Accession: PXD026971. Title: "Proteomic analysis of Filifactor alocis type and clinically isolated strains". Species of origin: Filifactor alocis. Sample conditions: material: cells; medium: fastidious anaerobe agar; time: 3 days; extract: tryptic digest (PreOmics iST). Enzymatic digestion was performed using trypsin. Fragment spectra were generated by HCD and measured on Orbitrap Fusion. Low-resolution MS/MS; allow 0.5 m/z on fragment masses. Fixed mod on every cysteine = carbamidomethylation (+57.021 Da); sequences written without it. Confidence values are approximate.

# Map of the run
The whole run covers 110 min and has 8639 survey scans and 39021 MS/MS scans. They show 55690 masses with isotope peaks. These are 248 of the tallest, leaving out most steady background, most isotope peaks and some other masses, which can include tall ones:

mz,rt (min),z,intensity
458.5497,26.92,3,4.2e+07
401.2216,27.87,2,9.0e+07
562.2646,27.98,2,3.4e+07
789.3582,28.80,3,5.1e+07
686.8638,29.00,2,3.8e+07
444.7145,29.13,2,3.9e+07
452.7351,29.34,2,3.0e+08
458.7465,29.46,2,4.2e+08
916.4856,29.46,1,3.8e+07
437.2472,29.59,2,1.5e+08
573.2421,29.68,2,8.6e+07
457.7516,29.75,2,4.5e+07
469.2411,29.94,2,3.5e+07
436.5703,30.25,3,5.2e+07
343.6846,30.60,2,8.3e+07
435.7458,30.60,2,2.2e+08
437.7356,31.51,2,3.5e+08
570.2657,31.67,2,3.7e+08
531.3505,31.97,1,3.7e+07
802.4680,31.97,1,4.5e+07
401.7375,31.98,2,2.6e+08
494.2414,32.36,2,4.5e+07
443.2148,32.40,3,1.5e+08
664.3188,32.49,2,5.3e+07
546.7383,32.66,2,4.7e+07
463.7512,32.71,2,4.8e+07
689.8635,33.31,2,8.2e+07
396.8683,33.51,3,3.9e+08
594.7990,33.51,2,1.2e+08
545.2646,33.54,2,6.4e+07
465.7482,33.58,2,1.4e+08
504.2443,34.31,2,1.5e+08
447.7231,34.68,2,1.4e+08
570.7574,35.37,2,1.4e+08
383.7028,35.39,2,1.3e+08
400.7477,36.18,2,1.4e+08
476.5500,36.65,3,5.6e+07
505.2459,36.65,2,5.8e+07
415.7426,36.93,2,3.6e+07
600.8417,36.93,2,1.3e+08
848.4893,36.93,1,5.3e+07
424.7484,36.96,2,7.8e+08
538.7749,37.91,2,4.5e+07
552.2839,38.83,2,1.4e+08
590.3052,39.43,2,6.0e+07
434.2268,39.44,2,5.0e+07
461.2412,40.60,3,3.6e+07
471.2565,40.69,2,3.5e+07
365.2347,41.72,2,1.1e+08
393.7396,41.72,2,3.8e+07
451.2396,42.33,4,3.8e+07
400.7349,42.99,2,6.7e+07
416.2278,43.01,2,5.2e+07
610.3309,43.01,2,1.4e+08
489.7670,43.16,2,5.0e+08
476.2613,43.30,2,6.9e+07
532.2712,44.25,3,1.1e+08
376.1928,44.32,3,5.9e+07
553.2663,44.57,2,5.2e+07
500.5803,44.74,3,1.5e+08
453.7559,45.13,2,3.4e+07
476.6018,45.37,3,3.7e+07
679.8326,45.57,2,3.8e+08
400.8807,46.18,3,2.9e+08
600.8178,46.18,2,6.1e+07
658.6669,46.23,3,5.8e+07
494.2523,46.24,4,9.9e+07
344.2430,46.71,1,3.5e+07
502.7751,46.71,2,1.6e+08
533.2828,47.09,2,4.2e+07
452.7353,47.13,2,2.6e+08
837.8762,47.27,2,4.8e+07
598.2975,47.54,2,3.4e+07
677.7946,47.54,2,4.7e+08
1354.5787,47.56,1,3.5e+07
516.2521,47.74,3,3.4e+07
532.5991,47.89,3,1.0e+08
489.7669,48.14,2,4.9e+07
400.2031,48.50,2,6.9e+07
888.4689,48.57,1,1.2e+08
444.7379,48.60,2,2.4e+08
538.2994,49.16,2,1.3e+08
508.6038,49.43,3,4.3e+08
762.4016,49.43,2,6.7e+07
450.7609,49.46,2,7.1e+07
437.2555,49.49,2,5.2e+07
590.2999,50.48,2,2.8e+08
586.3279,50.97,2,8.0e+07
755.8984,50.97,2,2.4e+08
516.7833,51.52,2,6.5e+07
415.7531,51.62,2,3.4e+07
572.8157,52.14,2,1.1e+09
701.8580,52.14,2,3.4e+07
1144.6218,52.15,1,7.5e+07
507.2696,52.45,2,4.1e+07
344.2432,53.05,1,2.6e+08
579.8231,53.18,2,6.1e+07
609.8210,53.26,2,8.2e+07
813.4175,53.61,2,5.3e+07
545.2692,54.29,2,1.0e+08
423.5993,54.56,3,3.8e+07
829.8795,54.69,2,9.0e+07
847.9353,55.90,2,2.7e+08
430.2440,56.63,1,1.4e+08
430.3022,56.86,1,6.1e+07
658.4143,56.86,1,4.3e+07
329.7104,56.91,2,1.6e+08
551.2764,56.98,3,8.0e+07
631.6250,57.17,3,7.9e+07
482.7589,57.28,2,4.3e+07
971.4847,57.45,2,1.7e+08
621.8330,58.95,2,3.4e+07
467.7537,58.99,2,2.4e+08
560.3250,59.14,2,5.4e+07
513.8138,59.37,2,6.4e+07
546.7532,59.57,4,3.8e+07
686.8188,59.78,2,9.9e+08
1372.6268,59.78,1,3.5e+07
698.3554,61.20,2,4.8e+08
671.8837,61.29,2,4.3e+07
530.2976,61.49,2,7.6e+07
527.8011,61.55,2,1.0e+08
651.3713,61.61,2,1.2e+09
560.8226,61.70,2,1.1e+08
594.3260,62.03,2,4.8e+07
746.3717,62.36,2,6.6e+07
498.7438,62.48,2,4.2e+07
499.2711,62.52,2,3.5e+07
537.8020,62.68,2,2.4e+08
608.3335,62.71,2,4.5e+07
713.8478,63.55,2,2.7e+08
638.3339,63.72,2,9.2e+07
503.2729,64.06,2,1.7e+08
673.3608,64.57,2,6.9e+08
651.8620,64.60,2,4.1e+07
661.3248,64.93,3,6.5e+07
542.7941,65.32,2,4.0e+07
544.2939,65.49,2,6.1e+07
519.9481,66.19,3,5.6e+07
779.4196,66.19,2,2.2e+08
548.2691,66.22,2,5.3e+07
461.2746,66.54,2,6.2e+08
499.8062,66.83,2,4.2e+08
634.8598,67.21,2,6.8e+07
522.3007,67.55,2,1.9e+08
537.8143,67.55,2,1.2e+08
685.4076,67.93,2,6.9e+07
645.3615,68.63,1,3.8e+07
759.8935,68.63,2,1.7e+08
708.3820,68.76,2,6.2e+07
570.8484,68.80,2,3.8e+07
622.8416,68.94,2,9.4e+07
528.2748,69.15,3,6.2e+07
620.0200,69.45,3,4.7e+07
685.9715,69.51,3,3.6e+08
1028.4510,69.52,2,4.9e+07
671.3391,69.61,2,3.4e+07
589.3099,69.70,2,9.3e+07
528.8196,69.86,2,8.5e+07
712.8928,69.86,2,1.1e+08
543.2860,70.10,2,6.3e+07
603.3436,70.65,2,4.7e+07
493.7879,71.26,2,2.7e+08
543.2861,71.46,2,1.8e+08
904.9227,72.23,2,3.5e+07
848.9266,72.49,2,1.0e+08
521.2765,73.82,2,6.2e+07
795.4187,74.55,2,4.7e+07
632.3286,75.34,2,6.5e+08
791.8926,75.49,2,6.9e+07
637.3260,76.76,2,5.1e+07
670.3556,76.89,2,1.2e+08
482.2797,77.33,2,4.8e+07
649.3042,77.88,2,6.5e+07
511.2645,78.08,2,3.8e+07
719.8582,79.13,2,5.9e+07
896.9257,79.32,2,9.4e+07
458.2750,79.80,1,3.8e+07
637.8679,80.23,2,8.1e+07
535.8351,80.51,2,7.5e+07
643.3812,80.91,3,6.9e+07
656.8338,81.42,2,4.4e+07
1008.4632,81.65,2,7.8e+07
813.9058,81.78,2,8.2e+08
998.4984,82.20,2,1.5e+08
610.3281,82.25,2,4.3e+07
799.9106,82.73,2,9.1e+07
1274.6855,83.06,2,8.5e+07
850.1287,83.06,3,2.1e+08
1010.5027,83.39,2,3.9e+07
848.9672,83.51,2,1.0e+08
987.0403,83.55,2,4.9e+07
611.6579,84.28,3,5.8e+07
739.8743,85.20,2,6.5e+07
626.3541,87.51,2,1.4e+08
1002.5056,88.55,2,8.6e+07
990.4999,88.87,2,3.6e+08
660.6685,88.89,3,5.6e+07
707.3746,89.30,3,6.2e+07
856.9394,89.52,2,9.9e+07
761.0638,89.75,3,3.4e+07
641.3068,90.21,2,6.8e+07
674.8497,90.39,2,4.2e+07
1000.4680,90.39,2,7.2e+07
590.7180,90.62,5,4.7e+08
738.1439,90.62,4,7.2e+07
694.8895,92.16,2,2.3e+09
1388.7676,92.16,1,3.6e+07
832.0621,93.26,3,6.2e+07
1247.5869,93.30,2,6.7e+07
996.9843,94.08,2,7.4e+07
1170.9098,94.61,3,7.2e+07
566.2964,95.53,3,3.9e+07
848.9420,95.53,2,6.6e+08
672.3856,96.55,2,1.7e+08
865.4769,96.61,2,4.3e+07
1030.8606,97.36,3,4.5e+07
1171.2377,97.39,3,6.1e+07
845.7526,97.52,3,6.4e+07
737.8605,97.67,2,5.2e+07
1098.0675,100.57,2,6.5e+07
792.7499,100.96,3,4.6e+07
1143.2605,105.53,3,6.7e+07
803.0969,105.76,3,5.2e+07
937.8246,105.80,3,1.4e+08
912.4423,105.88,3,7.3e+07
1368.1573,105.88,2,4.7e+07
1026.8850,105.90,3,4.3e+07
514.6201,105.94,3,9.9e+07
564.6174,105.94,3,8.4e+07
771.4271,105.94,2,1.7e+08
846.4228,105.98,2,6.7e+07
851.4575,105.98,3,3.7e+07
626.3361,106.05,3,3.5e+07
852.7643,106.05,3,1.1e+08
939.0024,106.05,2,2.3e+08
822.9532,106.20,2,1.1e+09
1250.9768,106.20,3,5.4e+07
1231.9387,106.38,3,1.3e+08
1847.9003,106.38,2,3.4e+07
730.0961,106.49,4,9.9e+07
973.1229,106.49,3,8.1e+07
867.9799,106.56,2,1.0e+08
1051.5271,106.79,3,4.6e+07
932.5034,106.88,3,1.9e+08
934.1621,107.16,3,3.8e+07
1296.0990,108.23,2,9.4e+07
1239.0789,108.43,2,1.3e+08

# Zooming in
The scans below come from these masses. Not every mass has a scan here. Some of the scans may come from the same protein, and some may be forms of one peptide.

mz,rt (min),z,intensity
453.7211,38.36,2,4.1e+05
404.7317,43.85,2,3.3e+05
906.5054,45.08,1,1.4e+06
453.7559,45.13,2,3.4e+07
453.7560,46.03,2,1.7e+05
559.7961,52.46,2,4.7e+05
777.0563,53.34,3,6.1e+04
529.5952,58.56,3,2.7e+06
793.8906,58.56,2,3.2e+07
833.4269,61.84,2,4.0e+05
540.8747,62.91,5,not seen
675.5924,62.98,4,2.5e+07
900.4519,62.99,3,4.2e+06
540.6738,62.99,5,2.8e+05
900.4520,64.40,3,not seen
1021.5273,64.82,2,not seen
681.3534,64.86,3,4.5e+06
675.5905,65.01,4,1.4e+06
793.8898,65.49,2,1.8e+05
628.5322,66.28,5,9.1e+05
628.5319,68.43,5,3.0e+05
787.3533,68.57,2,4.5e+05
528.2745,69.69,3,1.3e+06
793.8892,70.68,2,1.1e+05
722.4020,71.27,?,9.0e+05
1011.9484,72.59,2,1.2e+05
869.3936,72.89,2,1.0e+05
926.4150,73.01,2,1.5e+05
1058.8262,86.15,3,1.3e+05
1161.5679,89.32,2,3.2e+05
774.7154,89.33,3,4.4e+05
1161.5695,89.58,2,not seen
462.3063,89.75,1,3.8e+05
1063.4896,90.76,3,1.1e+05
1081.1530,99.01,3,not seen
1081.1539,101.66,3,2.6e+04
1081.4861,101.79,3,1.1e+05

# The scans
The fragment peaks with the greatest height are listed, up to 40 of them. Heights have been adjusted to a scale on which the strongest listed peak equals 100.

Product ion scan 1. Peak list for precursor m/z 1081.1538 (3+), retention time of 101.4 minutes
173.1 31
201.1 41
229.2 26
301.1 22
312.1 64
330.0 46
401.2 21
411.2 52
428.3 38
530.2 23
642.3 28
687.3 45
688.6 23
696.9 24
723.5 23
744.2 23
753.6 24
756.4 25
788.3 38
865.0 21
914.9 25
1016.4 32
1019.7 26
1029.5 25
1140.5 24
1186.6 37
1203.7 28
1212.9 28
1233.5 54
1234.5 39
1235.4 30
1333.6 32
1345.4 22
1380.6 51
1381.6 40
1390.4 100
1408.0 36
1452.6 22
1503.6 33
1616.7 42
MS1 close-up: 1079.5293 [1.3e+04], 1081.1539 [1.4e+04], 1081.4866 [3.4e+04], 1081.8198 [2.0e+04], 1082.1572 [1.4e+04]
Rank 1: DITVYLDFHDGNNNATAFGCDLTYDYVK - 90%
Protein: Arginine biosynthesis bifunctional protein ArgJ (argJ, D6GTX8)
Marked peaks: y5+ (687.3) | y6+ (788.3) | y8+ (1016.4) | y10+ (1233.5) | y11+ (1380.6) | b3+ (330.0) | b12+ (1390.4) | b3-H2O+ (312.1) | b25-H2O++ (1408.0) | a2+ (201.1) | a4+ (401.2) | b2+ or y2-NH3+ (229.2) | y10+ isotope (1234.5) | y11+ isotope (1381.6)

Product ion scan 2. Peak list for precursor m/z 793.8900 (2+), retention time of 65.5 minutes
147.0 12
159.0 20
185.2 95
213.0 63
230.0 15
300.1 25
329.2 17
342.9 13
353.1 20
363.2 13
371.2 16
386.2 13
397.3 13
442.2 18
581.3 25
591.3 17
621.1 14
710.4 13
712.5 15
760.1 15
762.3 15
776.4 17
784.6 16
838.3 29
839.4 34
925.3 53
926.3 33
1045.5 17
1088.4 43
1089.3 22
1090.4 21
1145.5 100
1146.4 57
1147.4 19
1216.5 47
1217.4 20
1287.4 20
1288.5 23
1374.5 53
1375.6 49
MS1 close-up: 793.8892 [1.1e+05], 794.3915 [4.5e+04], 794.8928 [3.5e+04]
Rank 1: VISAAGYSGAEFATDK - 99%
Protein: Arginine biosynthesis bifunctional protein ArgJ (argJ, D6GTX8)
Marked peaks: y1+ (147.0) | y3+ (363.2) | y5+ (581.3) | y6+ (710.4) | y8+ (838.3) | y9+ (925.3) | y10+ (1088.4) | y11+ (1145.5) | y12+ (1216.5) | y13+ (1287.4) | y14+ (1374.5) | b2+ (213.0) | b3+ (300.1) | b4+ (371.2) | b5+ (442.2) | b4-H2O+ (353.1) | a2+ (185.2) | precursor-H2O++ (784.6) | y9+ isotope (926.3) | y10+ isotope (1089.3) | y11+ isotope (1146.4) | y12+ isotope (1217.4) | y14+ isotope (1375.6)

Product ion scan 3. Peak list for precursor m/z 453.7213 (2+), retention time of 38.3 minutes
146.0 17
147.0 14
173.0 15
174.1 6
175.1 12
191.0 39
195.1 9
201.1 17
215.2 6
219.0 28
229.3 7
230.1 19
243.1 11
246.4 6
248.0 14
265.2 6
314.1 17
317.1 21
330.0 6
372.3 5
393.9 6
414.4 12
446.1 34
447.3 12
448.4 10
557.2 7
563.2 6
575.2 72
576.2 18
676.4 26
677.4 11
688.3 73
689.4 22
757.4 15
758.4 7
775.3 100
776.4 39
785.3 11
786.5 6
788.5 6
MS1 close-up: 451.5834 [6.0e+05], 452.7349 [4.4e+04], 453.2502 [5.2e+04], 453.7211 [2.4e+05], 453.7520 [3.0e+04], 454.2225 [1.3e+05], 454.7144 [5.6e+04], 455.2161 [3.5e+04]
Rank 1: MSLEEAAR - 99%
Protein: tRNA(Ile)-lysidine synthase (tilS, D6GSH2)
Marked peaks: y1+ (175.1) | y3+ (317.1) | y4+ (446.1) | y5+ (575.2) | y6+ (688.3) | y7+ (775.3) | b2+ (219.0) | y5-H2O+ (557.2) | y7-H2O+ (757.4) | b2-H2O+ (201.1) | b3-H2O+ (314.1) | a2+ (191.0) | y4+ isotope (447.3) | y5+ isotope (576.2) | y6+ isotope (689.4) | y7-H2O+ isotope (758.4) | y7+ isotope (776.4)

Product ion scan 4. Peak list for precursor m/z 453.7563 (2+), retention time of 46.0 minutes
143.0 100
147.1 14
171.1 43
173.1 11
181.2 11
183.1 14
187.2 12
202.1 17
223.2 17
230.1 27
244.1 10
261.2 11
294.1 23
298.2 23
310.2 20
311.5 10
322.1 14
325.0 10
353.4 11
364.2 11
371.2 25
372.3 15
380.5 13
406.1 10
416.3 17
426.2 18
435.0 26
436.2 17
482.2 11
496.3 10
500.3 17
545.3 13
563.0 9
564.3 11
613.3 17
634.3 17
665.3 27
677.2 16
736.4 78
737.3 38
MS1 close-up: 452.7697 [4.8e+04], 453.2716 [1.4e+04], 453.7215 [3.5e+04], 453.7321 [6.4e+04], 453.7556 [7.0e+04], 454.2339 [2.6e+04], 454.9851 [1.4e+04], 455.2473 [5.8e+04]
Rank 1: AVAGSNLFK - 99%
Protein: Arginine biosynthesis bifunctional protein ArgJ (argJ, D6GTX8)
Marked peaks: y1+ (147.1) | y2+ (294.1) | y4++ (261.2) | y6+ (665.3) | y7+ (736.4) | b2+ (171.1) | b6+ (500.3) | b7+ (613.3) | b6-H2O+ (482.2) | a2+ (143.0) | y7+ isotope (737.3)

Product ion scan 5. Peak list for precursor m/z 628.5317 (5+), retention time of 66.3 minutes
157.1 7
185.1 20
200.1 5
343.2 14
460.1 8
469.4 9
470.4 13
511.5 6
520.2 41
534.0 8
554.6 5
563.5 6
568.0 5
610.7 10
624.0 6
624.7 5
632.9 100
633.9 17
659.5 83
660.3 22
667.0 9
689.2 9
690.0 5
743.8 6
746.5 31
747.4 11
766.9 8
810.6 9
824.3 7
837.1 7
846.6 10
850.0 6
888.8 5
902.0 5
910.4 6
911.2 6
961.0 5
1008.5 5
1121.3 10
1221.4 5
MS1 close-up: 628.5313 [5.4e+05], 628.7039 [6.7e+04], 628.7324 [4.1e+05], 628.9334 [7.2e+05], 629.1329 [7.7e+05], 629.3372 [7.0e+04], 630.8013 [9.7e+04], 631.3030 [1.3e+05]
Rank 1: IAADGEGASHLVVVEAQNLPTEHDARLVAR - 90%
Protein: Arginine biosynthesis bifunctional protein ArgJ (argJ, D6GTX8)
Marked peaks: y8++ (469.4) | y9++ (534.0) | y11++ (632.9) | y12++ (689.2) | y13++ (746.5) | y14++ (810.6) | y16++ (910.4) | b2+ (185.1) | b12+ (1121.3) | b13++ (610.7) | b17++ (824.3)

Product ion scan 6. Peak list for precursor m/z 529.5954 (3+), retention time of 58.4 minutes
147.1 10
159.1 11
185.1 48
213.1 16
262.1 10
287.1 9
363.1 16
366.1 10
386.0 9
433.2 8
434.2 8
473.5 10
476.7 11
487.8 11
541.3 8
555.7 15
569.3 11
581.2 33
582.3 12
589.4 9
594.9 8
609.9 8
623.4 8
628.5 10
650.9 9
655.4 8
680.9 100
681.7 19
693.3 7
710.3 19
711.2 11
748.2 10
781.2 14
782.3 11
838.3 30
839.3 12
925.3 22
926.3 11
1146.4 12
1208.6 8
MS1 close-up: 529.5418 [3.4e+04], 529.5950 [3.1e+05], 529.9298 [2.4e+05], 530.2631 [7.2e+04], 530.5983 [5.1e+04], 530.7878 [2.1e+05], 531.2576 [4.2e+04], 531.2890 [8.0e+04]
Same neutral mass as scan 2, in a different charge state, but 7 min earlier. Recurring here: scan 2's b2+, y1+, y3+, y5+, y6+, y8+ and y9+.
Rank 1: VISAAGYSGAEFATDK - 99%
Protein: Arginine biosynthesis bifunctional protein ArgJ (argJ, D6GTX8)
Marked peaks: y1+ (147.1) | y2+ (262.1) | y3+ (363.1) | y4+ (434.2) | y5+ (581.2) | y6+ (710.3) | y7+ (781.2) | y8+ (838.3) | y9+ (925.3) | b2+ (213.1) | y6-NH3+ (693.3) | b8-H2O++ (366.1) | a2+ (185.1) | y5+ isotope (582.3) | y6+ isotope (711.2) | y8+ isotope (839.3) | y9+ isotope (926.3)

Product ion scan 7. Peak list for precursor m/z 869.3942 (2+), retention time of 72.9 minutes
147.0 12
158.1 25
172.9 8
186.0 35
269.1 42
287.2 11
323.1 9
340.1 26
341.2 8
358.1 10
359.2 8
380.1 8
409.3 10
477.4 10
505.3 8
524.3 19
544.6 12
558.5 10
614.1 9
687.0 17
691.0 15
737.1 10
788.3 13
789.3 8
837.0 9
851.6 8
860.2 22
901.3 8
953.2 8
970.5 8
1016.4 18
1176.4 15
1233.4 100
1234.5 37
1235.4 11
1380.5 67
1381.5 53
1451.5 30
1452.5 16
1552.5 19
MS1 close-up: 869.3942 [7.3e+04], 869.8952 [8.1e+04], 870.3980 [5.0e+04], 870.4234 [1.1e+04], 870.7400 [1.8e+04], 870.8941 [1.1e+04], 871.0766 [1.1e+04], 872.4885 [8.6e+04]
Relative to scan 1, the neutral mass is about 1503.67 Da lighter. Recurring here: that scan's y6+, y8+, y10+ and y11+.
Rank 1: NATAFGCDLTYDYVK - 99%
Protein: Arginine biosynthesis bifunctional protein ArgJ (argJ, D6GTX8)
Marked peaks: y1+ (147.0) | y3+ (409.3) | y4+ (524.3) | y6+ (788.3) | y7+ (901.3) | y8+ (1016.4) | y9+ (1176.4) | y10+ (1233.4) | y11+ (1380.5) | y11++ (691.0) | y12+ (1451.5) | y13+ (1552.5) | b2+ (186.0) | b3+ (287.2) | b4+ (358.1) | b5+ (505.3) | b3-H2O+ (269.1) | b4-H2O+ (340.1) | a2+ (158.1) | precursor-H2O++ (860.2) | y10+ isotope (1234.5) | y11+ isotope (1381.5) | y12+ isotope (1452.5)

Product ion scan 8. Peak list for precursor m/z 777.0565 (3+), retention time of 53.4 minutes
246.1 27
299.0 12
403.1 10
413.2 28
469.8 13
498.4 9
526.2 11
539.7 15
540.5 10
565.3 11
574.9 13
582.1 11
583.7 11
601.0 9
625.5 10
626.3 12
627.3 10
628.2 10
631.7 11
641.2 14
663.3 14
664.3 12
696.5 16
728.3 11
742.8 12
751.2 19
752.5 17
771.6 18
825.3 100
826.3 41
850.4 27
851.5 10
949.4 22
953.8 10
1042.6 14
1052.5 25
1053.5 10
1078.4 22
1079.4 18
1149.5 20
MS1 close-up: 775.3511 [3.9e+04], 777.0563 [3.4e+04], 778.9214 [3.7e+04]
Rank 1: GEGASHLVVVEAQNLPTEHDAR - 99%
Protein: Arginine biosynthesis bifunctional protein ArgJ (argJ, D6GTX8)
Marked peaks: y2+ (246.1) | y6+ (728.3) | y7+ (825.3) | y7++ (413.2) | y8++ (469.8) | y9+ (1052.5) | y11++ (626.3) | b8+ (751.2) | b9+ (850.4) | b10+ (949.4) | b11+ (1078.4) | b11++ (539.7) | b12+ (1149.5) | b14++ (696.5) | b20++ (1042.6) | y7+ isotope (826.3) | b9+ isotope (851.5) | y9+ isotope (1053.5) | b11+ isotope (1079.4)

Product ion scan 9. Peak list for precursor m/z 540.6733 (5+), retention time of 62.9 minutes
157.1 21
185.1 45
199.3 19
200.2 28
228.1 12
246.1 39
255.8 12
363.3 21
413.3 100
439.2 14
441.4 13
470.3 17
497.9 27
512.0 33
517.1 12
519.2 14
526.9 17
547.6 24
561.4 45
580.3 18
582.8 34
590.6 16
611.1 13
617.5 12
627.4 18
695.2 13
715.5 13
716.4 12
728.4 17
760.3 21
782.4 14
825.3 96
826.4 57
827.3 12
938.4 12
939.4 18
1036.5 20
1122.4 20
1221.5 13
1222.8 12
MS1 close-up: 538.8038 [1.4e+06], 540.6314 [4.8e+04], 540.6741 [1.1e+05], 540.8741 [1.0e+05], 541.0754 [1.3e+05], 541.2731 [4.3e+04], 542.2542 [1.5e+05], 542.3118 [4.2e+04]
Against scan 8, the neutral mass is about 370.18 Da heavier. The peaks in common include scan 8's y2+, y6+, y7+ and y7++.
Rank 1: IAADGEGASHLVVVEAQNLPTEHDAR - 99%
Protein: Arginine biosynthesis bifunctional protein ArgJ (argJ, D6GTX8)
Marked peaks: y2+ (246.1) | y5+ (627.4) | y6+ (728.4) | y7+ (825.3) | y7++ (413.3) | y8+ (938.4) | y23++ (1222.8) | b2+ (185.1) | b11++ (512.0) | b12++ (561.4) | b13++ (611.1) | b16++ (760.3) | a2+ or y1-H2O+ (157.1) | a3+ or y2-H2O+ (228.1) | y9++ or y14+++ (526.9) | y7+ isotope (826.4)

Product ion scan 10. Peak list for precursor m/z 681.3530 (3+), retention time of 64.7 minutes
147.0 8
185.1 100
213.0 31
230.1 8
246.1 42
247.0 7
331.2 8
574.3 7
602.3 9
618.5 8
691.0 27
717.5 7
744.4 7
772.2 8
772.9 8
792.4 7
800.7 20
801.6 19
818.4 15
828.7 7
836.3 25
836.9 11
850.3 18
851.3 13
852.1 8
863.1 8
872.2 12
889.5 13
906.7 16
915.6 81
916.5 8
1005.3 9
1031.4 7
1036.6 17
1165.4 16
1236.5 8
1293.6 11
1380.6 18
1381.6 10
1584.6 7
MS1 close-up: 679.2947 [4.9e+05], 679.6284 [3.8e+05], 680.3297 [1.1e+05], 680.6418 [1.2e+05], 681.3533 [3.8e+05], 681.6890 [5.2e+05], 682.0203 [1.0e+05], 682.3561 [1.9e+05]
Compared with scan 2, this peptide measures about 455.27 Da heavier. Recurring here: scan 2's b2+ and y1+. Shifted by that mass: scan 2's y3+ to 818.4 (y7+ here), y5+ to 1036.6 (y9+ here), y6+ to 1165.4 (y10+ here), y8+ to 1293.6 (y12+ here), y9+ to 1380.6 (y13+ here).
Rank 1: VISAAGYSGAEFATDKIDVK - 99%
Protein: Arginine biosynthesis bifunctional protein ArgJ (argJ, D6GTX8)
Marked peaks: y1+ (147.0) | y2+ (246.1) | y5+ (602.3) | y6+ (717.5) | y7+ (818.4) | y8+ (889.5) | y9+ (1036.6) | y10+ (1165.4) | y11+ (1236.5) | y12+ (1293.6) | y13+ (1380.6) | y13++ (691.0) | y14++ (772.2) | y15++ (800.7) | y16++ (836.3) | y17++ (872.2) | y18++ (915.6) | b2+ (213.0) | y10-H2O++ (574.3) | y17-H2O++ (863.1) | a2+ (185.1) | y18-H2O++ or y18-NH3++ (906.7) | y13+ isotope (1381.6)

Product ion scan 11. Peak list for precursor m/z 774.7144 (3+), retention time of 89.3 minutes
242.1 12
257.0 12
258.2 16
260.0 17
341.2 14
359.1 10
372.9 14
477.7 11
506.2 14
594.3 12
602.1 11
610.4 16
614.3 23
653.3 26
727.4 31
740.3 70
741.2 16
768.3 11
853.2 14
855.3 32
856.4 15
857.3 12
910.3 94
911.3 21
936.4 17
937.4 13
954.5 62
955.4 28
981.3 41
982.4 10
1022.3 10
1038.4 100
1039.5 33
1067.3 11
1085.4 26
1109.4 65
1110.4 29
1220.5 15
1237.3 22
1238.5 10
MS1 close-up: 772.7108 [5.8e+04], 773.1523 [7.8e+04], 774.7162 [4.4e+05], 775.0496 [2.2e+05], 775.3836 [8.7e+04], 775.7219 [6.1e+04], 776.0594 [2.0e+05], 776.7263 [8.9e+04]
Rank 1: LGSVAGEIQVMQAGAGLSFDEDK - 99%
Protein: Arginine biosynthesis bifunctional protein ArgJ (argJ, D6GTX8)
Marked peaks: y4+ (506.2) | y5+ (653.3) | y6+ (740.3) | y7+ (853.2) | y8+ (910.3) | y9+ (981.3) | y10+ (1038.4) | y11+ (1109.4) | y12+ (1237.3) | b3+ (258.2) | b7+ (614.3) | b8+ (727.4) | b9+ (855.3) | b10+ (954.5) | b10++ (477.7) | b11+ (1085.4) | y12-NH3+ (1220.5) | y12-H2O++ (610.4) | b10-H2O+ (936.4) | y6+ isotope (741.2) | b9+ isotope (856.4) | y8+ isotope (911.3) | b10+ isotope (955.4) | y9+ isotope (982.4) | y10+ isotope (1039.5) | y11+ isotope (1110.4) | y12+ isotope (1238.5)

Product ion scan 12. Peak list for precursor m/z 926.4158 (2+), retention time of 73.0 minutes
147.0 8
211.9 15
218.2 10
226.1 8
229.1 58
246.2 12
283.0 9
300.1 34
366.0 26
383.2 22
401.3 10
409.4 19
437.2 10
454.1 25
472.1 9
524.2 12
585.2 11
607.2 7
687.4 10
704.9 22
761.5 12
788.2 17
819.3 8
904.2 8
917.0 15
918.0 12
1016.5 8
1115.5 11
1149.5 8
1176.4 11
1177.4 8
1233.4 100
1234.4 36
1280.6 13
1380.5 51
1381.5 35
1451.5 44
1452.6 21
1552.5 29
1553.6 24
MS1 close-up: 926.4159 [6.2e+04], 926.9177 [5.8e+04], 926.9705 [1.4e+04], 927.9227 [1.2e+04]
Compared with scan 7, this peptide measures about 114.04 Da heavier. The peaks in common include scan 7's y4+, y6+, y8+, y9+, y10+, y11+, y12+ and y13+. Shifted by that mass: scan 7's b2+ to 300.1 (b3+ here), b4+ to 472.1 (b5+ here).
Rank 1: NNATAFGCDLTYDYVK - 99%
Protein: Arginine biosynthesis bifunctional protein ArgJ (argJ, D6GTX8)
Marked peaks: y1+ (147.0) | y2+ (246.2) | y4+ (524.2) | y5+ (687.4) | y6+ (788.2) | y8+ (1016.5) | y9+ (1176.4) | y10+ (1233.4) | y11+ (1380.5) | y12+ (1451.5) | y13+ (1552.5) | b2+ (229.1) | b3+ (300.1) | b5+ (472.1) | b2-NH3+ (211.9) | b3-NH3+ (283.0) | b4-H2O+ (383.2) | b5-H2O+ (454.1) | b8-NH3+ (819.3) | y9+ isotope (1177.4) | y10+ isotope (1234.4) | y11+ isotope (1381.5) | y12+ isotope (1452.6) | y13+ isotope (1553.6)

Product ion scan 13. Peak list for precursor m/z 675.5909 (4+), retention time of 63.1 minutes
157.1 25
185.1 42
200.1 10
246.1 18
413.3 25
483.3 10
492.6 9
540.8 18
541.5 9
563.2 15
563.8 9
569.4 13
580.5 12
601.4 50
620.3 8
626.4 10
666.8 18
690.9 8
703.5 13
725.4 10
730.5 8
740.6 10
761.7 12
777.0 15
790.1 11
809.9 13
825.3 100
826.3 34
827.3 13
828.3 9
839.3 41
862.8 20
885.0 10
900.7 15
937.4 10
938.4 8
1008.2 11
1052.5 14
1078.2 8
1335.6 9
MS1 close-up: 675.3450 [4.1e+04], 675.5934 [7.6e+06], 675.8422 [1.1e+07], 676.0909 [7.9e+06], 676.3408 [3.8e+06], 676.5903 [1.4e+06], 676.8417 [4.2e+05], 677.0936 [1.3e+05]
The same neutral mass as scan 9, at another charge and at about the same time. The peaks in common include scan 9's b2+, y2+, y7+ and y7++.
Rank 1: IAADGEGASHLVVVEAQNLPTEHDAR - 99%
Protein: Arginine biosynthesis bifunctional protein ArgJ (argJ, D6GTX8)
Marked peaks: y2+ (246.1) | y7+ (825.3) | y7++ (413.3) | y9+ (1052.5) | y11++ (626.4) | y12++ (690.9) | y13++ (740.6) | y14++ (790.1) | y18++ (1008.2) | y25+++ (862.8) | b2+ (185.1) | a2+ or y1-H2O+ (157.1) | y15++ or y24+++ (839.3) | y7+ isotope (826.3)

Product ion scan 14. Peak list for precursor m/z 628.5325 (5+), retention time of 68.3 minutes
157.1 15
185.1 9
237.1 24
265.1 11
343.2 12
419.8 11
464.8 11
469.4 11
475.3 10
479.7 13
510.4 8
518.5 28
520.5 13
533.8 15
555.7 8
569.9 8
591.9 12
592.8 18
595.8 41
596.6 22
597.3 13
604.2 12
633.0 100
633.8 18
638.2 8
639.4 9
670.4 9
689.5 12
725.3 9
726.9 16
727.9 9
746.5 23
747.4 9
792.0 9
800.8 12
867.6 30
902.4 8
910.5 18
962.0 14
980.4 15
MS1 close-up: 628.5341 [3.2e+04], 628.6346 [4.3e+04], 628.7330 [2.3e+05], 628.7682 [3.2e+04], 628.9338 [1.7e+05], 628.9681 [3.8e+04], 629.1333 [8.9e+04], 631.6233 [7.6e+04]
The same precursor as scan 5, but 2 min later. Recurring here: scan 5's b2+, y8++, y9++, y11++, y12++, y13++ and y16++.
Rank 1: IAADGEGASHLVVVEAQNLPTEHDARLVAR - 90%
Protein: Arginine biosynthesis bifunctional protein ArgJ (argJ, D6GTX8)
Marked peaks: y8++ (469.4) | y9++ (533.8) | y11++ (633.0) | y12++ (689.5) | y13++ (746.5) | y16++ (910.5) | y27+++ (962.0) | b2+ (185.1) | b15++ (725.3) | a2+ or y1-H2O+ (157.1)

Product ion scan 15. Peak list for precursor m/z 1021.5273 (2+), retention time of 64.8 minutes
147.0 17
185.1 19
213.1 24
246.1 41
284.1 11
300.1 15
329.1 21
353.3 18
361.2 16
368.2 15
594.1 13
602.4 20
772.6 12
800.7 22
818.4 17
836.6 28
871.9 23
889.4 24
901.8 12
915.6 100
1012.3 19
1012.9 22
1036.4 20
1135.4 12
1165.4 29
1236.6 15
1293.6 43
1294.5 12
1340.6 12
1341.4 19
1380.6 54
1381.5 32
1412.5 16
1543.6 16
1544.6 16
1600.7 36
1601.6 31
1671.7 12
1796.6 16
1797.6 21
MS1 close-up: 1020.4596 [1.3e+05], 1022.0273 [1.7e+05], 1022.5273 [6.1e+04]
The same neutral mass as scan 10, in a different charge state and at about the same time. Recurring here: that scan's y11+, y12+, y13+, y14++, y15++, y16++, y17++ and y18++.
Rank 1: VISAAGYSGAEFATDKIDVK - 99%
Protein: Arginine biosynthesis bifunctional protein ArgJ (argJ, D6GTX8)
Marked peaks: y1+ (147.0) | y2+ (246.1) | y3+ (361.2) | y5+ (602.4) | y7+ (818.4) | y8+ (889.4) | y9+ (1036.4) | y10+ (1165.4) | y11+ (1236.6) | y12+ (1293.6) | y13+ (1380.6) | y14+ (1543.6) | y14++ (772.6) | y15+ (1600.7) | y15++ (800.7) | y16+ (1671.7) | y16++ (836.6) | y17++ (871.9) | y18++ (915.6) | b2+ (213.1) | b3+ (300.1) | b4-H2O+ (353.3) | b12-H2O+ (1135.4) | a2+ (185.1) | a15+ (1412.5) | precursor-H2O++ (1012.3) | y12+ isotope (1294.5) | y13+ isotope (1381.5) | y14+ isotope (1544.6) | y15+ isotope (1601.6)

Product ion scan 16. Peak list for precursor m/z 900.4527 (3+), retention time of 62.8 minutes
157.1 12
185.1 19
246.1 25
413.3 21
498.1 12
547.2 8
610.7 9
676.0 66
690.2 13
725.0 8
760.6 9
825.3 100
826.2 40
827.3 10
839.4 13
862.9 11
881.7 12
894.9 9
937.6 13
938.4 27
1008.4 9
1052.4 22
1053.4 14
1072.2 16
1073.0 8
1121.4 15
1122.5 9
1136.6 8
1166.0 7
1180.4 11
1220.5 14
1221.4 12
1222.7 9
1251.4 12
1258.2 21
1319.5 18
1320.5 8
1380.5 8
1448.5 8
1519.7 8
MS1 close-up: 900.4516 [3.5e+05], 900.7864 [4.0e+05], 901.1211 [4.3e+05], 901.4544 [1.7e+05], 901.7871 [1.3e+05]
Same neutral mass as scan 13, in a different charge state and at about the same time. Recurring here: scan 13's b2+, y2+, y7+, y7++, y9+, y18++ and y25+++.
Rank 1: IAADGEGASHLVVVEAQNLPTEHDAR - 99%
Protein: Arginine biosynthesis bifunctional protein ArgJ (argJ, D6GTX8)
Marked peaks: y2+ (246.1) | y4+ (498.1) | y7+ (825.3) | y7++ (413.3) | y8+ (938.4) | y9+ (1052.4) | y10+ (1180.4) | y11+ (1251.4) | y12+ (1380.5) | y15++ (839.4) | y18++ (1008.4) | y20++ (1072.2) | y21++ (1136.6) | y23++ (1222.7) | y24++ (1258.2) | y25+++ (862.9) | b2+ (185.1) | b12+ (1121.4) | b13+ (1220.5) | b13++ (610.7) | b14+ (1319.5) | b15+ (1448.5) | b15++ (725.0) | b16+ (1519.7) | b16++ (760.6) | b18++ (881.7) | a2+ or y1-H2O+ (157.1) | y7+ isotope (826.2) | y9+ isotope (1053.4) | b12+ isotope (1122.5) | b13+ isotope (1221.4) | b14+ isotope (1320.5)

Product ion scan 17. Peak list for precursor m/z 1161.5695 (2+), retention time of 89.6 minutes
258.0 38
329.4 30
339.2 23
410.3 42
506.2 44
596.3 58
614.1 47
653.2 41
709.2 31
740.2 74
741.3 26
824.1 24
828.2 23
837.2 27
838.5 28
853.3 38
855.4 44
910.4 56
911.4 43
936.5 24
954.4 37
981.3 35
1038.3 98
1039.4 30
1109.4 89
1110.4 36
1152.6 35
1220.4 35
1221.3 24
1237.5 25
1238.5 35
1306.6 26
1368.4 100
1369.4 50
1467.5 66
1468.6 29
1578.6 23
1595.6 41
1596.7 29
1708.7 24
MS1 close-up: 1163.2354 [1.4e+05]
Same neutral mass as scan 11, in a different charge state and at about the same time. The peaks in common include that scan's y5+, y6+, y7+, y8+, y9+, y10+, y11+ and y12+.
Rank 1: LGSVAGEIQVMQAGAGLSFDEDK - 99%
Protein: Arginine biosynthesis bifunctional protein ArgJ (argJ, D6GTX8)
Marked peaks: y4+ (506.2) | y5+ (653.2) | y6+ (740.2) | y7+ (853.3) | y8+ (910.4) | y9+ (981.3) | y10+ (1038.3) | y11+ (1109.4) | y12+ (1237.5) | y13+ (1368.4) | y14+ (1467.5) | y15+ (1595.6) | y16+ (1708.7) | b3+ (258.0) | b7+ (614.1) | b9+ (855.4) | b10+ (954.4) | y15-NH3+ (1578.6) | b4-H2O+ (339.2) | b8-H2O+ (709.2) | b9-H2O+ (837.2) | b10-H2O+ (936.5) | precursor-H2O++ (1152.6) | y6+ isotope (741.3) | y10+ isotope (1039.4) | y11+ isotope (1110.4) | y13+ isotope (1369.4) | y14+ isotope (1468.6) | y15+ isotope (1596.7)

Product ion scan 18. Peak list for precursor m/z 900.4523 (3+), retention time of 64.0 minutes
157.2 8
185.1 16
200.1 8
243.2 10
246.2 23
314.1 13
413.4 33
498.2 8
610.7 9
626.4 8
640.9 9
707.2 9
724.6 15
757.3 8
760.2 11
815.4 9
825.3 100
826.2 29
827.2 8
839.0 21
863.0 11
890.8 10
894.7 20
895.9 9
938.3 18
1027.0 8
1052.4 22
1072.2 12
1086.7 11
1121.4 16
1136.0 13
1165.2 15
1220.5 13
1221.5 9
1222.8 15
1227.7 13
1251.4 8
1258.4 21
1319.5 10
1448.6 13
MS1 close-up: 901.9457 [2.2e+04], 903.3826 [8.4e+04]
Same neutral mass as scan 13, in a different charge state. The peaks in common include scan 13's b2+, y7+, y7++, y9+, y11++ and y25+++.
Rank 1: IAADGEGASHLVVVEAQNLPTEHDAR - 99%
Protein: Arginine biosynthesis bifunctional protein ArgJ (argJ, D6GTX8)
Marked peaks: y4+ (498.2) | y5++ (314.1) | y7+ (825.3) | y7++ (413.4) | y8+ (938.3) | y9+ (1052.4) | y11+ (1251.4) | y11++ (626.4) | y20++ (1072.2) | y22++ (1165.2) | y23++ (1222.8) | y24++ (1258.4) | y25+++ (863.0) | b2+ (185.1) | b12+ (1121.4) | b13+ (1220.5) | b13++ (610.7) | b14+ (1319.5) | b15+ (1448.6) | b15++ (724.6) | b16++ (760.2) | b24++ (1227.7) | b17-H2O++ or y23+++ (815.4) | precursor-H2O+++ (894.7) | y7+ isotope (826.2) | b13+ isotope (1221.5)

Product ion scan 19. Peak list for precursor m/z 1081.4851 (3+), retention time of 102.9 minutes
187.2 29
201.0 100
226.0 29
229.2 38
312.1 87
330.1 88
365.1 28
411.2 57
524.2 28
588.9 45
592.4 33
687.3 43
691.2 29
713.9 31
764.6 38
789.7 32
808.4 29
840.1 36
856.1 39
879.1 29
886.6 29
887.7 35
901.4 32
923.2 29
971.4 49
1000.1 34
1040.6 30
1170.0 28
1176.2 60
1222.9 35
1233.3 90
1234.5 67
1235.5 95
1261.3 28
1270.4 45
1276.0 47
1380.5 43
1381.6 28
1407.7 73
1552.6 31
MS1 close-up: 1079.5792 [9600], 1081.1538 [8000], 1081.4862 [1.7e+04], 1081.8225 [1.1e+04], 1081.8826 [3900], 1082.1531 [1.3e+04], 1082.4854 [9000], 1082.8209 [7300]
Rank 1: DITVYLDFHDGNNNATAFGCDLTYDYVK as its M+1 isotope - 30% or DITVYLDFHDGNN[Deamidated]NATAFGCDLTYDYVK - 20% or DITVYLDFHDGN[Deamidated]NNATAFGCDLTYDYVK - 20% or DITVYLDFHDGNNN[Deamidated]ATAFGCDLTYDYVK - 15%
Protein: Arginine biosynthesis bifunctional protein ArgJ (argJ, D6GTX8)
Marked peaks (best match): y4+ (524.2) | y5+ (687.3) | y7+ (901.4) | y9+ (1176.2) | y9++ (588.9) | y10+ (1233.3) | y11+ (1380.5) | y11++ (691.2) | y13+ (1552.6) | y21+++ (808.4) | y25+++ (971.4) | b2+ (229.2) | b3+ (330.1) | b5+ (592.4) | b3-H2O+ (312.1) | b16-H2O++ (886.6) | b17-NH3++ (923.2) | a2+ (201.0) | y10+ isotope (1234.5) | y11+ isotope (1381.6)

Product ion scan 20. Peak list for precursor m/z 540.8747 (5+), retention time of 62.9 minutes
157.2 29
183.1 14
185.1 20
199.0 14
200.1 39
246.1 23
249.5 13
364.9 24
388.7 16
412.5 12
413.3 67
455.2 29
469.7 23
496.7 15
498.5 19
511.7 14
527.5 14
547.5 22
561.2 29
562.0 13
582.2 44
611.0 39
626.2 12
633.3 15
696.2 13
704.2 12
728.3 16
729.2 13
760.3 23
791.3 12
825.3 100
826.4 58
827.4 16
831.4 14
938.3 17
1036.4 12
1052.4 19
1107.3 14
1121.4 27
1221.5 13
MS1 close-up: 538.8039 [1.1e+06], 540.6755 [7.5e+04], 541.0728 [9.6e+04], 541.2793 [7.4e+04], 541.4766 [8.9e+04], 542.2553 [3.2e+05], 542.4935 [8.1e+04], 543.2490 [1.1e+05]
Rank 1: IAADGEGASHLVVVEAQNLPTEHDAR as its M+1 isotope - 99%
Protein: Arginine biosynthesis bifunctional protein ArgJ (argJ, D6GTX8)
Marked peaks: y2+ (246.1) | y4++ (249.5) | y6+ (728.3) | y6++ (364.9) | y7+ (825.3) | y7++ (413.3) | y8+ (938.3) | y8++ (469.7) | y9+ (1052.4) | y11++ (626.2) | y19+++ (696.2) | b2+ (185.1) | b10++ (455.2) | b11++ (511.7) | b12+ (1121.4) | b12++ (561.2) | b13++ (611.0) | b16++ (760.3) | a2+ or y1-H2O+ (157.2) | y7+ isotope (826.4)

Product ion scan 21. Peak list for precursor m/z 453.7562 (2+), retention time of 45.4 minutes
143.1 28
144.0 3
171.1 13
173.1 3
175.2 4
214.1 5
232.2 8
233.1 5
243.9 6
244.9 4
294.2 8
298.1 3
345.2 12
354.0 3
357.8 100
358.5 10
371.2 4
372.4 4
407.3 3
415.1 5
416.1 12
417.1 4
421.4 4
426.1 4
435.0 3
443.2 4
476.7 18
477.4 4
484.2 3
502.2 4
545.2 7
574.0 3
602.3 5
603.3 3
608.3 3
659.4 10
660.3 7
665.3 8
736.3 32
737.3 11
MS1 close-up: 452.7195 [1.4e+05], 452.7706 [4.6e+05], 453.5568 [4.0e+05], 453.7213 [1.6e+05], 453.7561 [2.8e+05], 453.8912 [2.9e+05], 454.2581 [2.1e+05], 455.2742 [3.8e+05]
Same precursor as scan 4. Shared peaks include that scan's b2+, y2+, y6+ and y7+.
Rank 1: AVAGSNLFK - 98%
Protein: Arginine biosynthesis bifunctional protein ArgJ (argJ, D6GTX8)
Marked peaks: y2+ (294.2) | y3+ (407.3) | y5+ (608.3) | y6+ (665.3) | y7+ (736.3) | b2+ (171.1) | a2+ (143.1) | a3+ (214.1) | y7+ isotope (737.3)

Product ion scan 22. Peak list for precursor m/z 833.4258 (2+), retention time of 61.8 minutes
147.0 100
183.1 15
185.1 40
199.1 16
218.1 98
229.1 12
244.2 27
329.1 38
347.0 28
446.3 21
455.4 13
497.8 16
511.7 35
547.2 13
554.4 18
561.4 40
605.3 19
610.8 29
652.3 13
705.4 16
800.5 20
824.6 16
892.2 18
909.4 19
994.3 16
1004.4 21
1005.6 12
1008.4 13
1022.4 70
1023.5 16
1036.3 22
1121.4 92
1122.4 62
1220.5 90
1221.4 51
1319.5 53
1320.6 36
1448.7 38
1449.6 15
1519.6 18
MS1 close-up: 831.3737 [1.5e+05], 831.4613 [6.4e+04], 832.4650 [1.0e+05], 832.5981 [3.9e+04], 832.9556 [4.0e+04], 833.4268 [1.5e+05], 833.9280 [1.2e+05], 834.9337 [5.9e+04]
Compared with scan 9, the neutral mass is about 1033.49 Da lighter. Shared peaks include scan 9's b2+, b11++ and b12++.
Rank 1: IAADGEGASHLVVVEAQ - 99%
Protein: Arginine biosynthesis bifunctional protein ArgJ (argJ, D6GTX8)
Marked peaks: y1+ (147.0) | y2+ (218.1) | y3+ (347.0) | y4+ (446.3) | b2+ (185.1) | b10+ (909.4) | b10++ (455.4) | b11+ (1022.4) | b11++ (511.7) | b12+ (1121.4) | b12++ (561.4) | b13+ (1220.5) | b14+ (1319.5) | b15+ (1448.7) | b16+ (1519.6) | y3-H2O+ (329.1) | b11-H2O+ (1004.4) | b13++ or y12-H2O++ (610.8) | precursor-H2O++ (824.6) | b11-H2O+ isotope (1005.6) | b11+ isotope (1023.5) | b12+ isotope (1122.4) | b13+ isotope (1221.4) | b14+ isotope (1320.6) | b15+ isotope (1449.6)

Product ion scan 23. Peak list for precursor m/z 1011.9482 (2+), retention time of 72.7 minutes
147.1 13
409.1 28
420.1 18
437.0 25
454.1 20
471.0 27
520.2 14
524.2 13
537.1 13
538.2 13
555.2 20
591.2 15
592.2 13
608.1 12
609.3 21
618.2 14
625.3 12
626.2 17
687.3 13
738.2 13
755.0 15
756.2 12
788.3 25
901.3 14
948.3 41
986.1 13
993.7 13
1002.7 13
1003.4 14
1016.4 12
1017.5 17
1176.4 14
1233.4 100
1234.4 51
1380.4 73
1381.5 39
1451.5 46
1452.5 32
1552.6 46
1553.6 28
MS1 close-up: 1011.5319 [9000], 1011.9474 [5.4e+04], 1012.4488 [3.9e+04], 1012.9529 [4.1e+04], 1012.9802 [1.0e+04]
Compared with scan 12, this peptide measures about 171.06 Da heavier. The peaks in common include that scan's y5+, y6+, y8+, y9+, y10+, y11+, y12+ and y13+. Moved by the same mass: scan 12's b3+ to 471.0 (b5+ here).
Rank 1: GNNNATAFGCDLTYDYVK - 99%
Protein: Arginine biosynthesis bifunctional protein ArgJ (argJ, D6GTX8)
Marked peaks: y1+ (147.1) | y3+ (409.1) | y4+ (524.2) | y5+ (687.3) | y6+ (788.3) | y7+ (901.3) | y8+ (1016.4) | y9+ (1176.4) | y10+ (1233.4) | y11+ (1380.4) | y12+ (1451.5) | y13+ (1552.6) | b5+ (471.0) | b5-NH3+ (454.1) | b6-NH3+ (555.2) | b7-H2O+ (625.3) | b7-NH3+ (626.2) | precursor-H2O++ (1002.7) | y10+ isotope (1234.4) | y11+ isotope (1381.5) | y12+ isotope (1452.5) | y13+ isotope (1553.6)

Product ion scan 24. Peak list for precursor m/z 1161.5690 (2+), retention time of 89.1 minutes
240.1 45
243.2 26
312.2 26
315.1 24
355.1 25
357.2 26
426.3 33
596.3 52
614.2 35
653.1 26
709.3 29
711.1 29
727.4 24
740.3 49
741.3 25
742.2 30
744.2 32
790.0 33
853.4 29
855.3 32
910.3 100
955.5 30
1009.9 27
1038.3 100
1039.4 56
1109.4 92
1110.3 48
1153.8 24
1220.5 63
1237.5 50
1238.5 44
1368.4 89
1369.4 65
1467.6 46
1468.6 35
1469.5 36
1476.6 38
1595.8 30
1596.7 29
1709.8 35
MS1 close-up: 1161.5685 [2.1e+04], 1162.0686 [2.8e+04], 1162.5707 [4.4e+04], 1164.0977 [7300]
Same precursor as scan 17 and at about the same time. The peaks in common include scan 17's y7+, y8+, y10+, y11+, y12+, y13+, y14+ and y15+.
Rank 1: LGSVAGEIQVMQAGAGLSFDEDK - 99%
Protein: Arginine biosynthesis bifunctional protein ArgJ (argJ, D6GTX8)
Marked peaks: y5+ (653.1) | y6+ (740.3) | y7+ (853.4) | y8+ (910.3) | y10+ (1038.3) | y11+ (1109.4) | y12+ (1237.5) | y13+ (1368.4) | y14+ (1467.6) | y15+ (1595.8) | b4+ (357.2) | b7+ (614.2) | b8+ (727.4) | b9+ (855.3) | b16+ (1469.5) | b3-H2O+ (240.1) | b8-H2O+ (709.3) | y6+ isotope (741.3) | y10+ isotope (1039.4) | y11+ isotope (1110.3) | y12+ isotope (1238.5) | y13+ isotope (1369.4) | y14+ isotope (1468.6) | y15+ isotope (1596.7)

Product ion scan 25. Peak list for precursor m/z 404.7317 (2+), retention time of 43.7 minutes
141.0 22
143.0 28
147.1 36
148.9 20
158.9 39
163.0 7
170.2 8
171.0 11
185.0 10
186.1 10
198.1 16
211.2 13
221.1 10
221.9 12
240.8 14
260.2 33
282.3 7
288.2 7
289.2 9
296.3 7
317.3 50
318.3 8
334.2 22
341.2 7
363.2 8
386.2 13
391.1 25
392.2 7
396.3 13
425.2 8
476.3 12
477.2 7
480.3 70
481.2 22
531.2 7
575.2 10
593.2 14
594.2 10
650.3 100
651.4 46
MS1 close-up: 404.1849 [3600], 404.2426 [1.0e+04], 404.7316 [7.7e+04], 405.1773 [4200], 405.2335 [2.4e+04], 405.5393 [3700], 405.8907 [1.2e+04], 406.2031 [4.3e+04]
Rank 1: GTGLYGLK - 99%
Protein: tRNA(Ile)-lysidine synthase (tilS, D6GSH2)
Marked peaks: y1+ (147.1) | y2+ (260.2) | y3+ (317.3) | y4+ (480.3) | y4++ (240.8) | y5+ (593.2) | y6+ (650.3) | b2+ (158.9) | b2-H2O+ (141.0) | b3-H2O+ (198.1) | b6-H2O+ (531.2) | y4+ isotope (481.2) | y6+ isotope (651.4)

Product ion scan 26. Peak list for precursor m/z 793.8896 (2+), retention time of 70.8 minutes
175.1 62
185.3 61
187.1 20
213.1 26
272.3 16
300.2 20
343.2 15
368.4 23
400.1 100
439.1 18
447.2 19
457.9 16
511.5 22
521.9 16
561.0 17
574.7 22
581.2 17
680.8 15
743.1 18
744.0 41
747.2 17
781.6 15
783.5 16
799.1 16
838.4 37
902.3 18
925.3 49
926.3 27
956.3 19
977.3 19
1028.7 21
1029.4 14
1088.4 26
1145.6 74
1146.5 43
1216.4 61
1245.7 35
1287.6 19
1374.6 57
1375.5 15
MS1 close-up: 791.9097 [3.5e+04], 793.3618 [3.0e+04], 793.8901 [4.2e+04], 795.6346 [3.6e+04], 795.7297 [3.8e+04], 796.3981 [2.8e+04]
The same neutral mass as scan 6, in a different charge state, but 12 min later. Shared peaks include that scan's b2+, y5+, y7+, y8+ and y9+.
Rank 1: VISAAGYSGAEFATDK - 99%
Protein: Arginine biosynthesis bifunctional protein ArgJ (argJ, D6GTX8)
Marked peaks: y5+ (581.2) | y7+ (781.6) | y8+ (838.4) | y9+ (925.3) | y10+ (1088.4) | y11+ (1145.6) | y12+ (1216.4) | y13+ (1287.6) | y14+ (1374.6) | b2+ (213.1) | b3+ (300.2) | a2+ (185.3) | a3+ (272.3) | a4+ (343.2) | y9+ isotope (926.3) | y11+ isotope (1146.5) | y14+ isotope (1375.5)

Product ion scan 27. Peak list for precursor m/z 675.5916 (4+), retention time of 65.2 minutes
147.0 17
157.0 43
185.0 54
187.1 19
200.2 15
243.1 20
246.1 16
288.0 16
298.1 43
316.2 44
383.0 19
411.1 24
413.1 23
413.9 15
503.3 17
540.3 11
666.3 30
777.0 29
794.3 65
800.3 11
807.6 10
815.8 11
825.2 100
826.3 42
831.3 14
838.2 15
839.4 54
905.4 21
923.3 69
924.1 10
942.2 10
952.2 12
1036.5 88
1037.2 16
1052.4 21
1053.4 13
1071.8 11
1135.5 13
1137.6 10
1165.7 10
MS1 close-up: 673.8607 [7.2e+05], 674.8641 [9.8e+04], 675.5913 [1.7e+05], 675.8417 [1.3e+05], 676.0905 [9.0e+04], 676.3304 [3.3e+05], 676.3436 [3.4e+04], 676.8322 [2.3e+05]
The same neutral mass as scan 16, in a different charge state, but 2 min later. Recurring here: scan 16's b2+, y2+, y7+, y7++, y9+, y15++ and y20++.
Rank 1: IAADGEGASHLVVVEAQNLPTEHDAR - 90%
Protein: Arginine biosynthesis bifunctional protein ArgJ (argJ, D6GTX8)
Marked peaks: y2+ (246.1) | y7+ (825.2) | y7++ (413.1) | y9+ (1052.4) | y15++ (839.4) | y20++ (1071.8) | y22+++ (777.0) | b2+ (185.0) | a2+ or y1-H2O+ (157.0) | y7+ isotope (826.3) | y9+ isotope (1053.4)

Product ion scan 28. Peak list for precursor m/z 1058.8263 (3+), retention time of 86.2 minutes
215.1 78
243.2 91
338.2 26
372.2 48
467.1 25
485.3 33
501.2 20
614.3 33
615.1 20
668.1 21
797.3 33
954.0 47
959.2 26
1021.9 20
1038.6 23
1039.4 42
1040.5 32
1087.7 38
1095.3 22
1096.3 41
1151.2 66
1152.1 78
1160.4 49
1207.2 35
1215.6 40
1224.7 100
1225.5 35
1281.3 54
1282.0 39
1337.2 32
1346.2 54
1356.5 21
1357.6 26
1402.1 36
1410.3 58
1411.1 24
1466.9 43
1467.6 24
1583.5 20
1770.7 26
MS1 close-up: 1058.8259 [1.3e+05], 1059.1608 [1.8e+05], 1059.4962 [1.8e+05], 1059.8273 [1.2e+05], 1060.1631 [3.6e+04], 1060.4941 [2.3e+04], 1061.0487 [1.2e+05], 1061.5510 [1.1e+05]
Rank 1: EIIEELEQNGIHWQVDTTNQEDNYTR - 99%
Protein: tRNA(Ile)-lysidine synthase (tilS, D6GSH2)
Marked peaks: y6+ (797.3) | y8+ (1039.4) | y11+ (1356.5) | y15++ (954.0) | y18++ (1096.3) | y19++ (1160.4) | y20++ (1224.7) | y21++ (1281.3) | y23++ (1410.3) | y24++ (1466.9) | b2+ (243.2) | b4+ (485.3) | b5+ (614.3) | b3-H2O+ (338.2) | b4-H2O+ (467.1) | b16-NH3++ (959.2) | a2+ (215.1) | y8+ isotope (1040.5)

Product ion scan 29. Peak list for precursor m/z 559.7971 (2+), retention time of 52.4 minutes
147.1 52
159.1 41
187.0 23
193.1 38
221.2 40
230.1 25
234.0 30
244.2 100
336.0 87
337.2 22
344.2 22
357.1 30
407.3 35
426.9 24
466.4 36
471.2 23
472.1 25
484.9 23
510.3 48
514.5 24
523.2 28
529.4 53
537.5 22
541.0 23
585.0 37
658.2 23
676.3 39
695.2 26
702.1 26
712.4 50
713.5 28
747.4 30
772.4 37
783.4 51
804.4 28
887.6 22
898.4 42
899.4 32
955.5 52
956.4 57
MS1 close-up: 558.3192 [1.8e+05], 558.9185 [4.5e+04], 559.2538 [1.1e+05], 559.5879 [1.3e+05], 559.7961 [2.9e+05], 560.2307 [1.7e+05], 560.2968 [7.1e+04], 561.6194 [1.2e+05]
Rank 1: YGDAQINLPK - 99%
Protein: tRNA(Ile)-lysidine synthase (tilS, D6GSH2)
Marked peaks: y1+ (147.1) | y2+ (244.2) | y3+ (357.1) | y4+ (471.2) | y6+ (712.4) | y7+ (783.4) | y8+ (898.4) | y9+ (955.5) | b2+ (221.2) | b3+ (336.0) | a2+ (193.1) | y6+ isotope (713.5)

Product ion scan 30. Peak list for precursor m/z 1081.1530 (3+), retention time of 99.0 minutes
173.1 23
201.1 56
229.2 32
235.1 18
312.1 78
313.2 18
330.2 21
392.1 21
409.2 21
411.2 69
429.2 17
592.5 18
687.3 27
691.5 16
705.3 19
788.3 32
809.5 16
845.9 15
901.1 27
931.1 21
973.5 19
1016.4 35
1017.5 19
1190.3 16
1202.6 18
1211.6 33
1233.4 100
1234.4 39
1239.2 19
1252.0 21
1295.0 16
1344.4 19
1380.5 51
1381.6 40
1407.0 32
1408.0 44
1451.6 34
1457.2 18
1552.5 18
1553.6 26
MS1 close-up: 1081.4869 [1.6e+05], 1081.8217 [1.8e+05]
Same precursor as scan 1, but 2 min earlier. The peaks in common include that scan's b3+, y6+, y8+, y10+ and y11+.
Rank 1: DITVYLDFHDGNNNATAFGCDLTYDYVK - 99%
Protein: Arginine biosynthesis bifunctional protein ArgJ (argJ, D6GTX8)
Marked peaks: y3+ (409.2) | y6+ (788.3) | y8+ (1016.4) | y10+ (1233.4) | y11+ (1380.5) | y12+ (1451.6) | y13+ (1552.5) | y21++ (1211.6) | y24++ (1407.0) | b2+ (229.2) | b3+ (330.2) | b4+ (429.2) | b6+ (705.3) | b17++ (931.1) | y3-NH3+ (392.1) | y21-H2O++ (1202.6) | b3-H2O+ (312.1) | b4-H2O+ (411.2) | b25-H2O++ (1408.0) | a2+ (201.1) | y5+ or b6-H2O+ (687.3) | y8+ isotope (1017.5) | y10+ isotope (1234.4) | y11+ isotope (1381.6)

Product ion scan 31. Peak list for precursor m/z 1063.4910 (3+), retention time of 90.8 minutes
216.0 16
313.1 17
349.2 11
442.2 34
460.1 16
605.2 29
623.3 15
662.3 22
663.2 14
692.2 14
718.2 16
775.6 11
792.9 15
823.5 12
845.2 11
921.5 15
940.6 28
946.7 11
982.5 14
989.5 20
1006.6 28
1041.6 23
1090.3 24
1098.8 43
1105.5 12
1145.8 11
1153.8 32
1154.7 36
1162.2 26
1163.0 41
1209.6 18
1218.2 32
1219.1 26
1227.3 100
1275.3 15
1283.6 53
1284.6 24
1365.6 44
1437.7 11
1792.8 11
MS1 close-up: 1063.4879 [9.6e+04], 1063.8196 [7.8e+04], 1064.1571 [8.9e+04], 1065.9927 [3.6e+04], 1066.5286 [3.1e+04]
Rank 1: EDSQYIEQNAMSFFEENHTLINSNTVK - 90%
Protein: tRNA(Ile)-lysidine synthase (tilS, D6GSH2)
Marked peaks: y6+ (662.3) | y9+ (989.5) | y14++ (823.5) | y15+ (1792.8) | y16++ (940.6) | y18++ (1041.6) | y19++ (1098.8) | y20++ (1163.0) | y21++ (1227.3) | y22++ (1283.6) | y23++ (1365.6) | y25+++ (982.5) | b4+ (460.1) | b5+ (623.3) | y21-H2O++ (1218.2) | b4-H2O+ (442.2) | b5-H2O+ (605.2) | b6-H2O+ (718.2) | b9-NH3+ (1090.3) | y20+++ or y7+ (775.6)

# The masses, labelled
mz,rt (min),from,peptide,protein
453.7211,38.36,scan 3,MSLEEAAR,tilS
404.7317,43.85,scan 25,GTGLYGLK,tilS
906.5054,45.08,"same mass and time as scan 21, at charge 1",AVAGSNLFK,argJ
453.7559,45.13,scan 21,AVAGSNLFK,argJ
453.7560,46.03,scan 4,AVAGSNLFK,argJ
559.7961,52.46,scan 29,YGDAQINLPK,tilS
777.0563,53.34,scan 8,GEGASHLVVVEAQNLPTEHDAR,argJ
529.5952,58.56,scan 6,VISAAGYSGAEFATDK,argJ
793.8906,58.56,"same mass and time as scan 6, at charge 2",VISAAGYSGAEFATDK,argJ
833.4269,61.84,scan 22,IAADGEGASHLVVVEAQ,argJ
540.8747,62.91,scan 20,IAADGEGASHLVVVEAQNLPTEHDAR as its M+1 isotope,argJ
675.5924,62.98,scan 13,IAADGEGASHLVVVEAQNLPTEHDAR,argJ
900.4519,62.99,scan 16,IAADGEGASHLVVVEAQNLPTEHDAR,argJ
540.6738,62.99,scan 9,IAADGEGASHLVVVEAQNLPTEHDAR,argJ
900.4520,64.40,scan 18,IAADGEGASHLVVVEAQNLPTEHDAR,argJ
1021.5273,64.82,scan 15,VISAAGYSGAEFATDKIDVK,argJ
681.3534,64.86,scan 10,VISAAGYSGAEFATDKIDVK,argJ
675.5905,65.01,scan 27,IAADGEGASHLVVVEAQNLPTEHDAR,argJ
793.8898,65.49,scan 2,VISAAGYSGAEFATDK,argJ
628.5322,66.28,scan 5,IAADGEGASHLVVVEAQNLPTEHDARLVAR,argJ
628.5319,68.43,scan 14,IAADGEGASHLVVVEAQNLPTEHDARLVAR,argJ
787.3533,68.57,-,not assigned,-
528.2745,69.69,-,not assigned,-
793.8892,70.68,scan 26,VISAAGYSGAEFATDK,argJ
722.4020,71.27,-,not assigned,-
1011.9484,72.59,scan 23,GNNNATAFGCDLTYDYVK,argJ
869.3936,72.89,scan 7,NATAFGCDLTYDYVK,argJ
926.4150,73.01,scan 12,NNATAFGCDLTYDYVK,argJ
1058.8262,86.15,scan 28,EIIEELEQNGIHWQVDTTNQEDNYTR,tilS
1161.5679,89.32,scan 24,LGSVAGEIQVMQAGAGLSFDEDK,argJ
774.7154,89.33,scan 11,LGSVAGEIQVMQAGAGLSFDEDK,argJ
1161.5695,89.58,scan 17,LGSVAGEIQVMQAGAGLSFDEDK,argJ
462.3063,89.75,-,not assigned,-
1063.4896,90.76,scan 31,EDSQYIEQNAMSFFEENHTLINSNTVK,tilS
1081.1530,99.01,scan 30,DITVYLDFHDGNNNATAFGCDLTYDYVK,argJ
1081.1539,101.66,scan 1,DITVYLDFHDGNNNATAFGCDLTYDYVK,argJ
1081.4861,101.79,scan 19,DITVYLDFHDGNNNATAFGCDLTYDYVK as its M+1 isotope (modification uncertain),argJ

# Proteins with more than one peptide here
- Scans 1, 2, 4, 5, 6, 7, 8, 9, 10, 11, 12, 13, 14, 15, 16, 17, 18, 19, 20, 21, 22, 23, 24, 26, 27 and 30: 12 peptides of Arginine biosynthesis bifunctional protein ArgJ (argJ, D6GTX8). These scans cover residues 272-310, 323-365 and 374-401 of its 408 residues.
- Scans 3, 25, 28, 29 and 31: 5 peptides of tRNA(Ile)-lysidine synthase (tilS, D6GSH2). These scans cover residues 99-106, 145-152, 173-198, 229-255 and 302-311 of its 466 residues.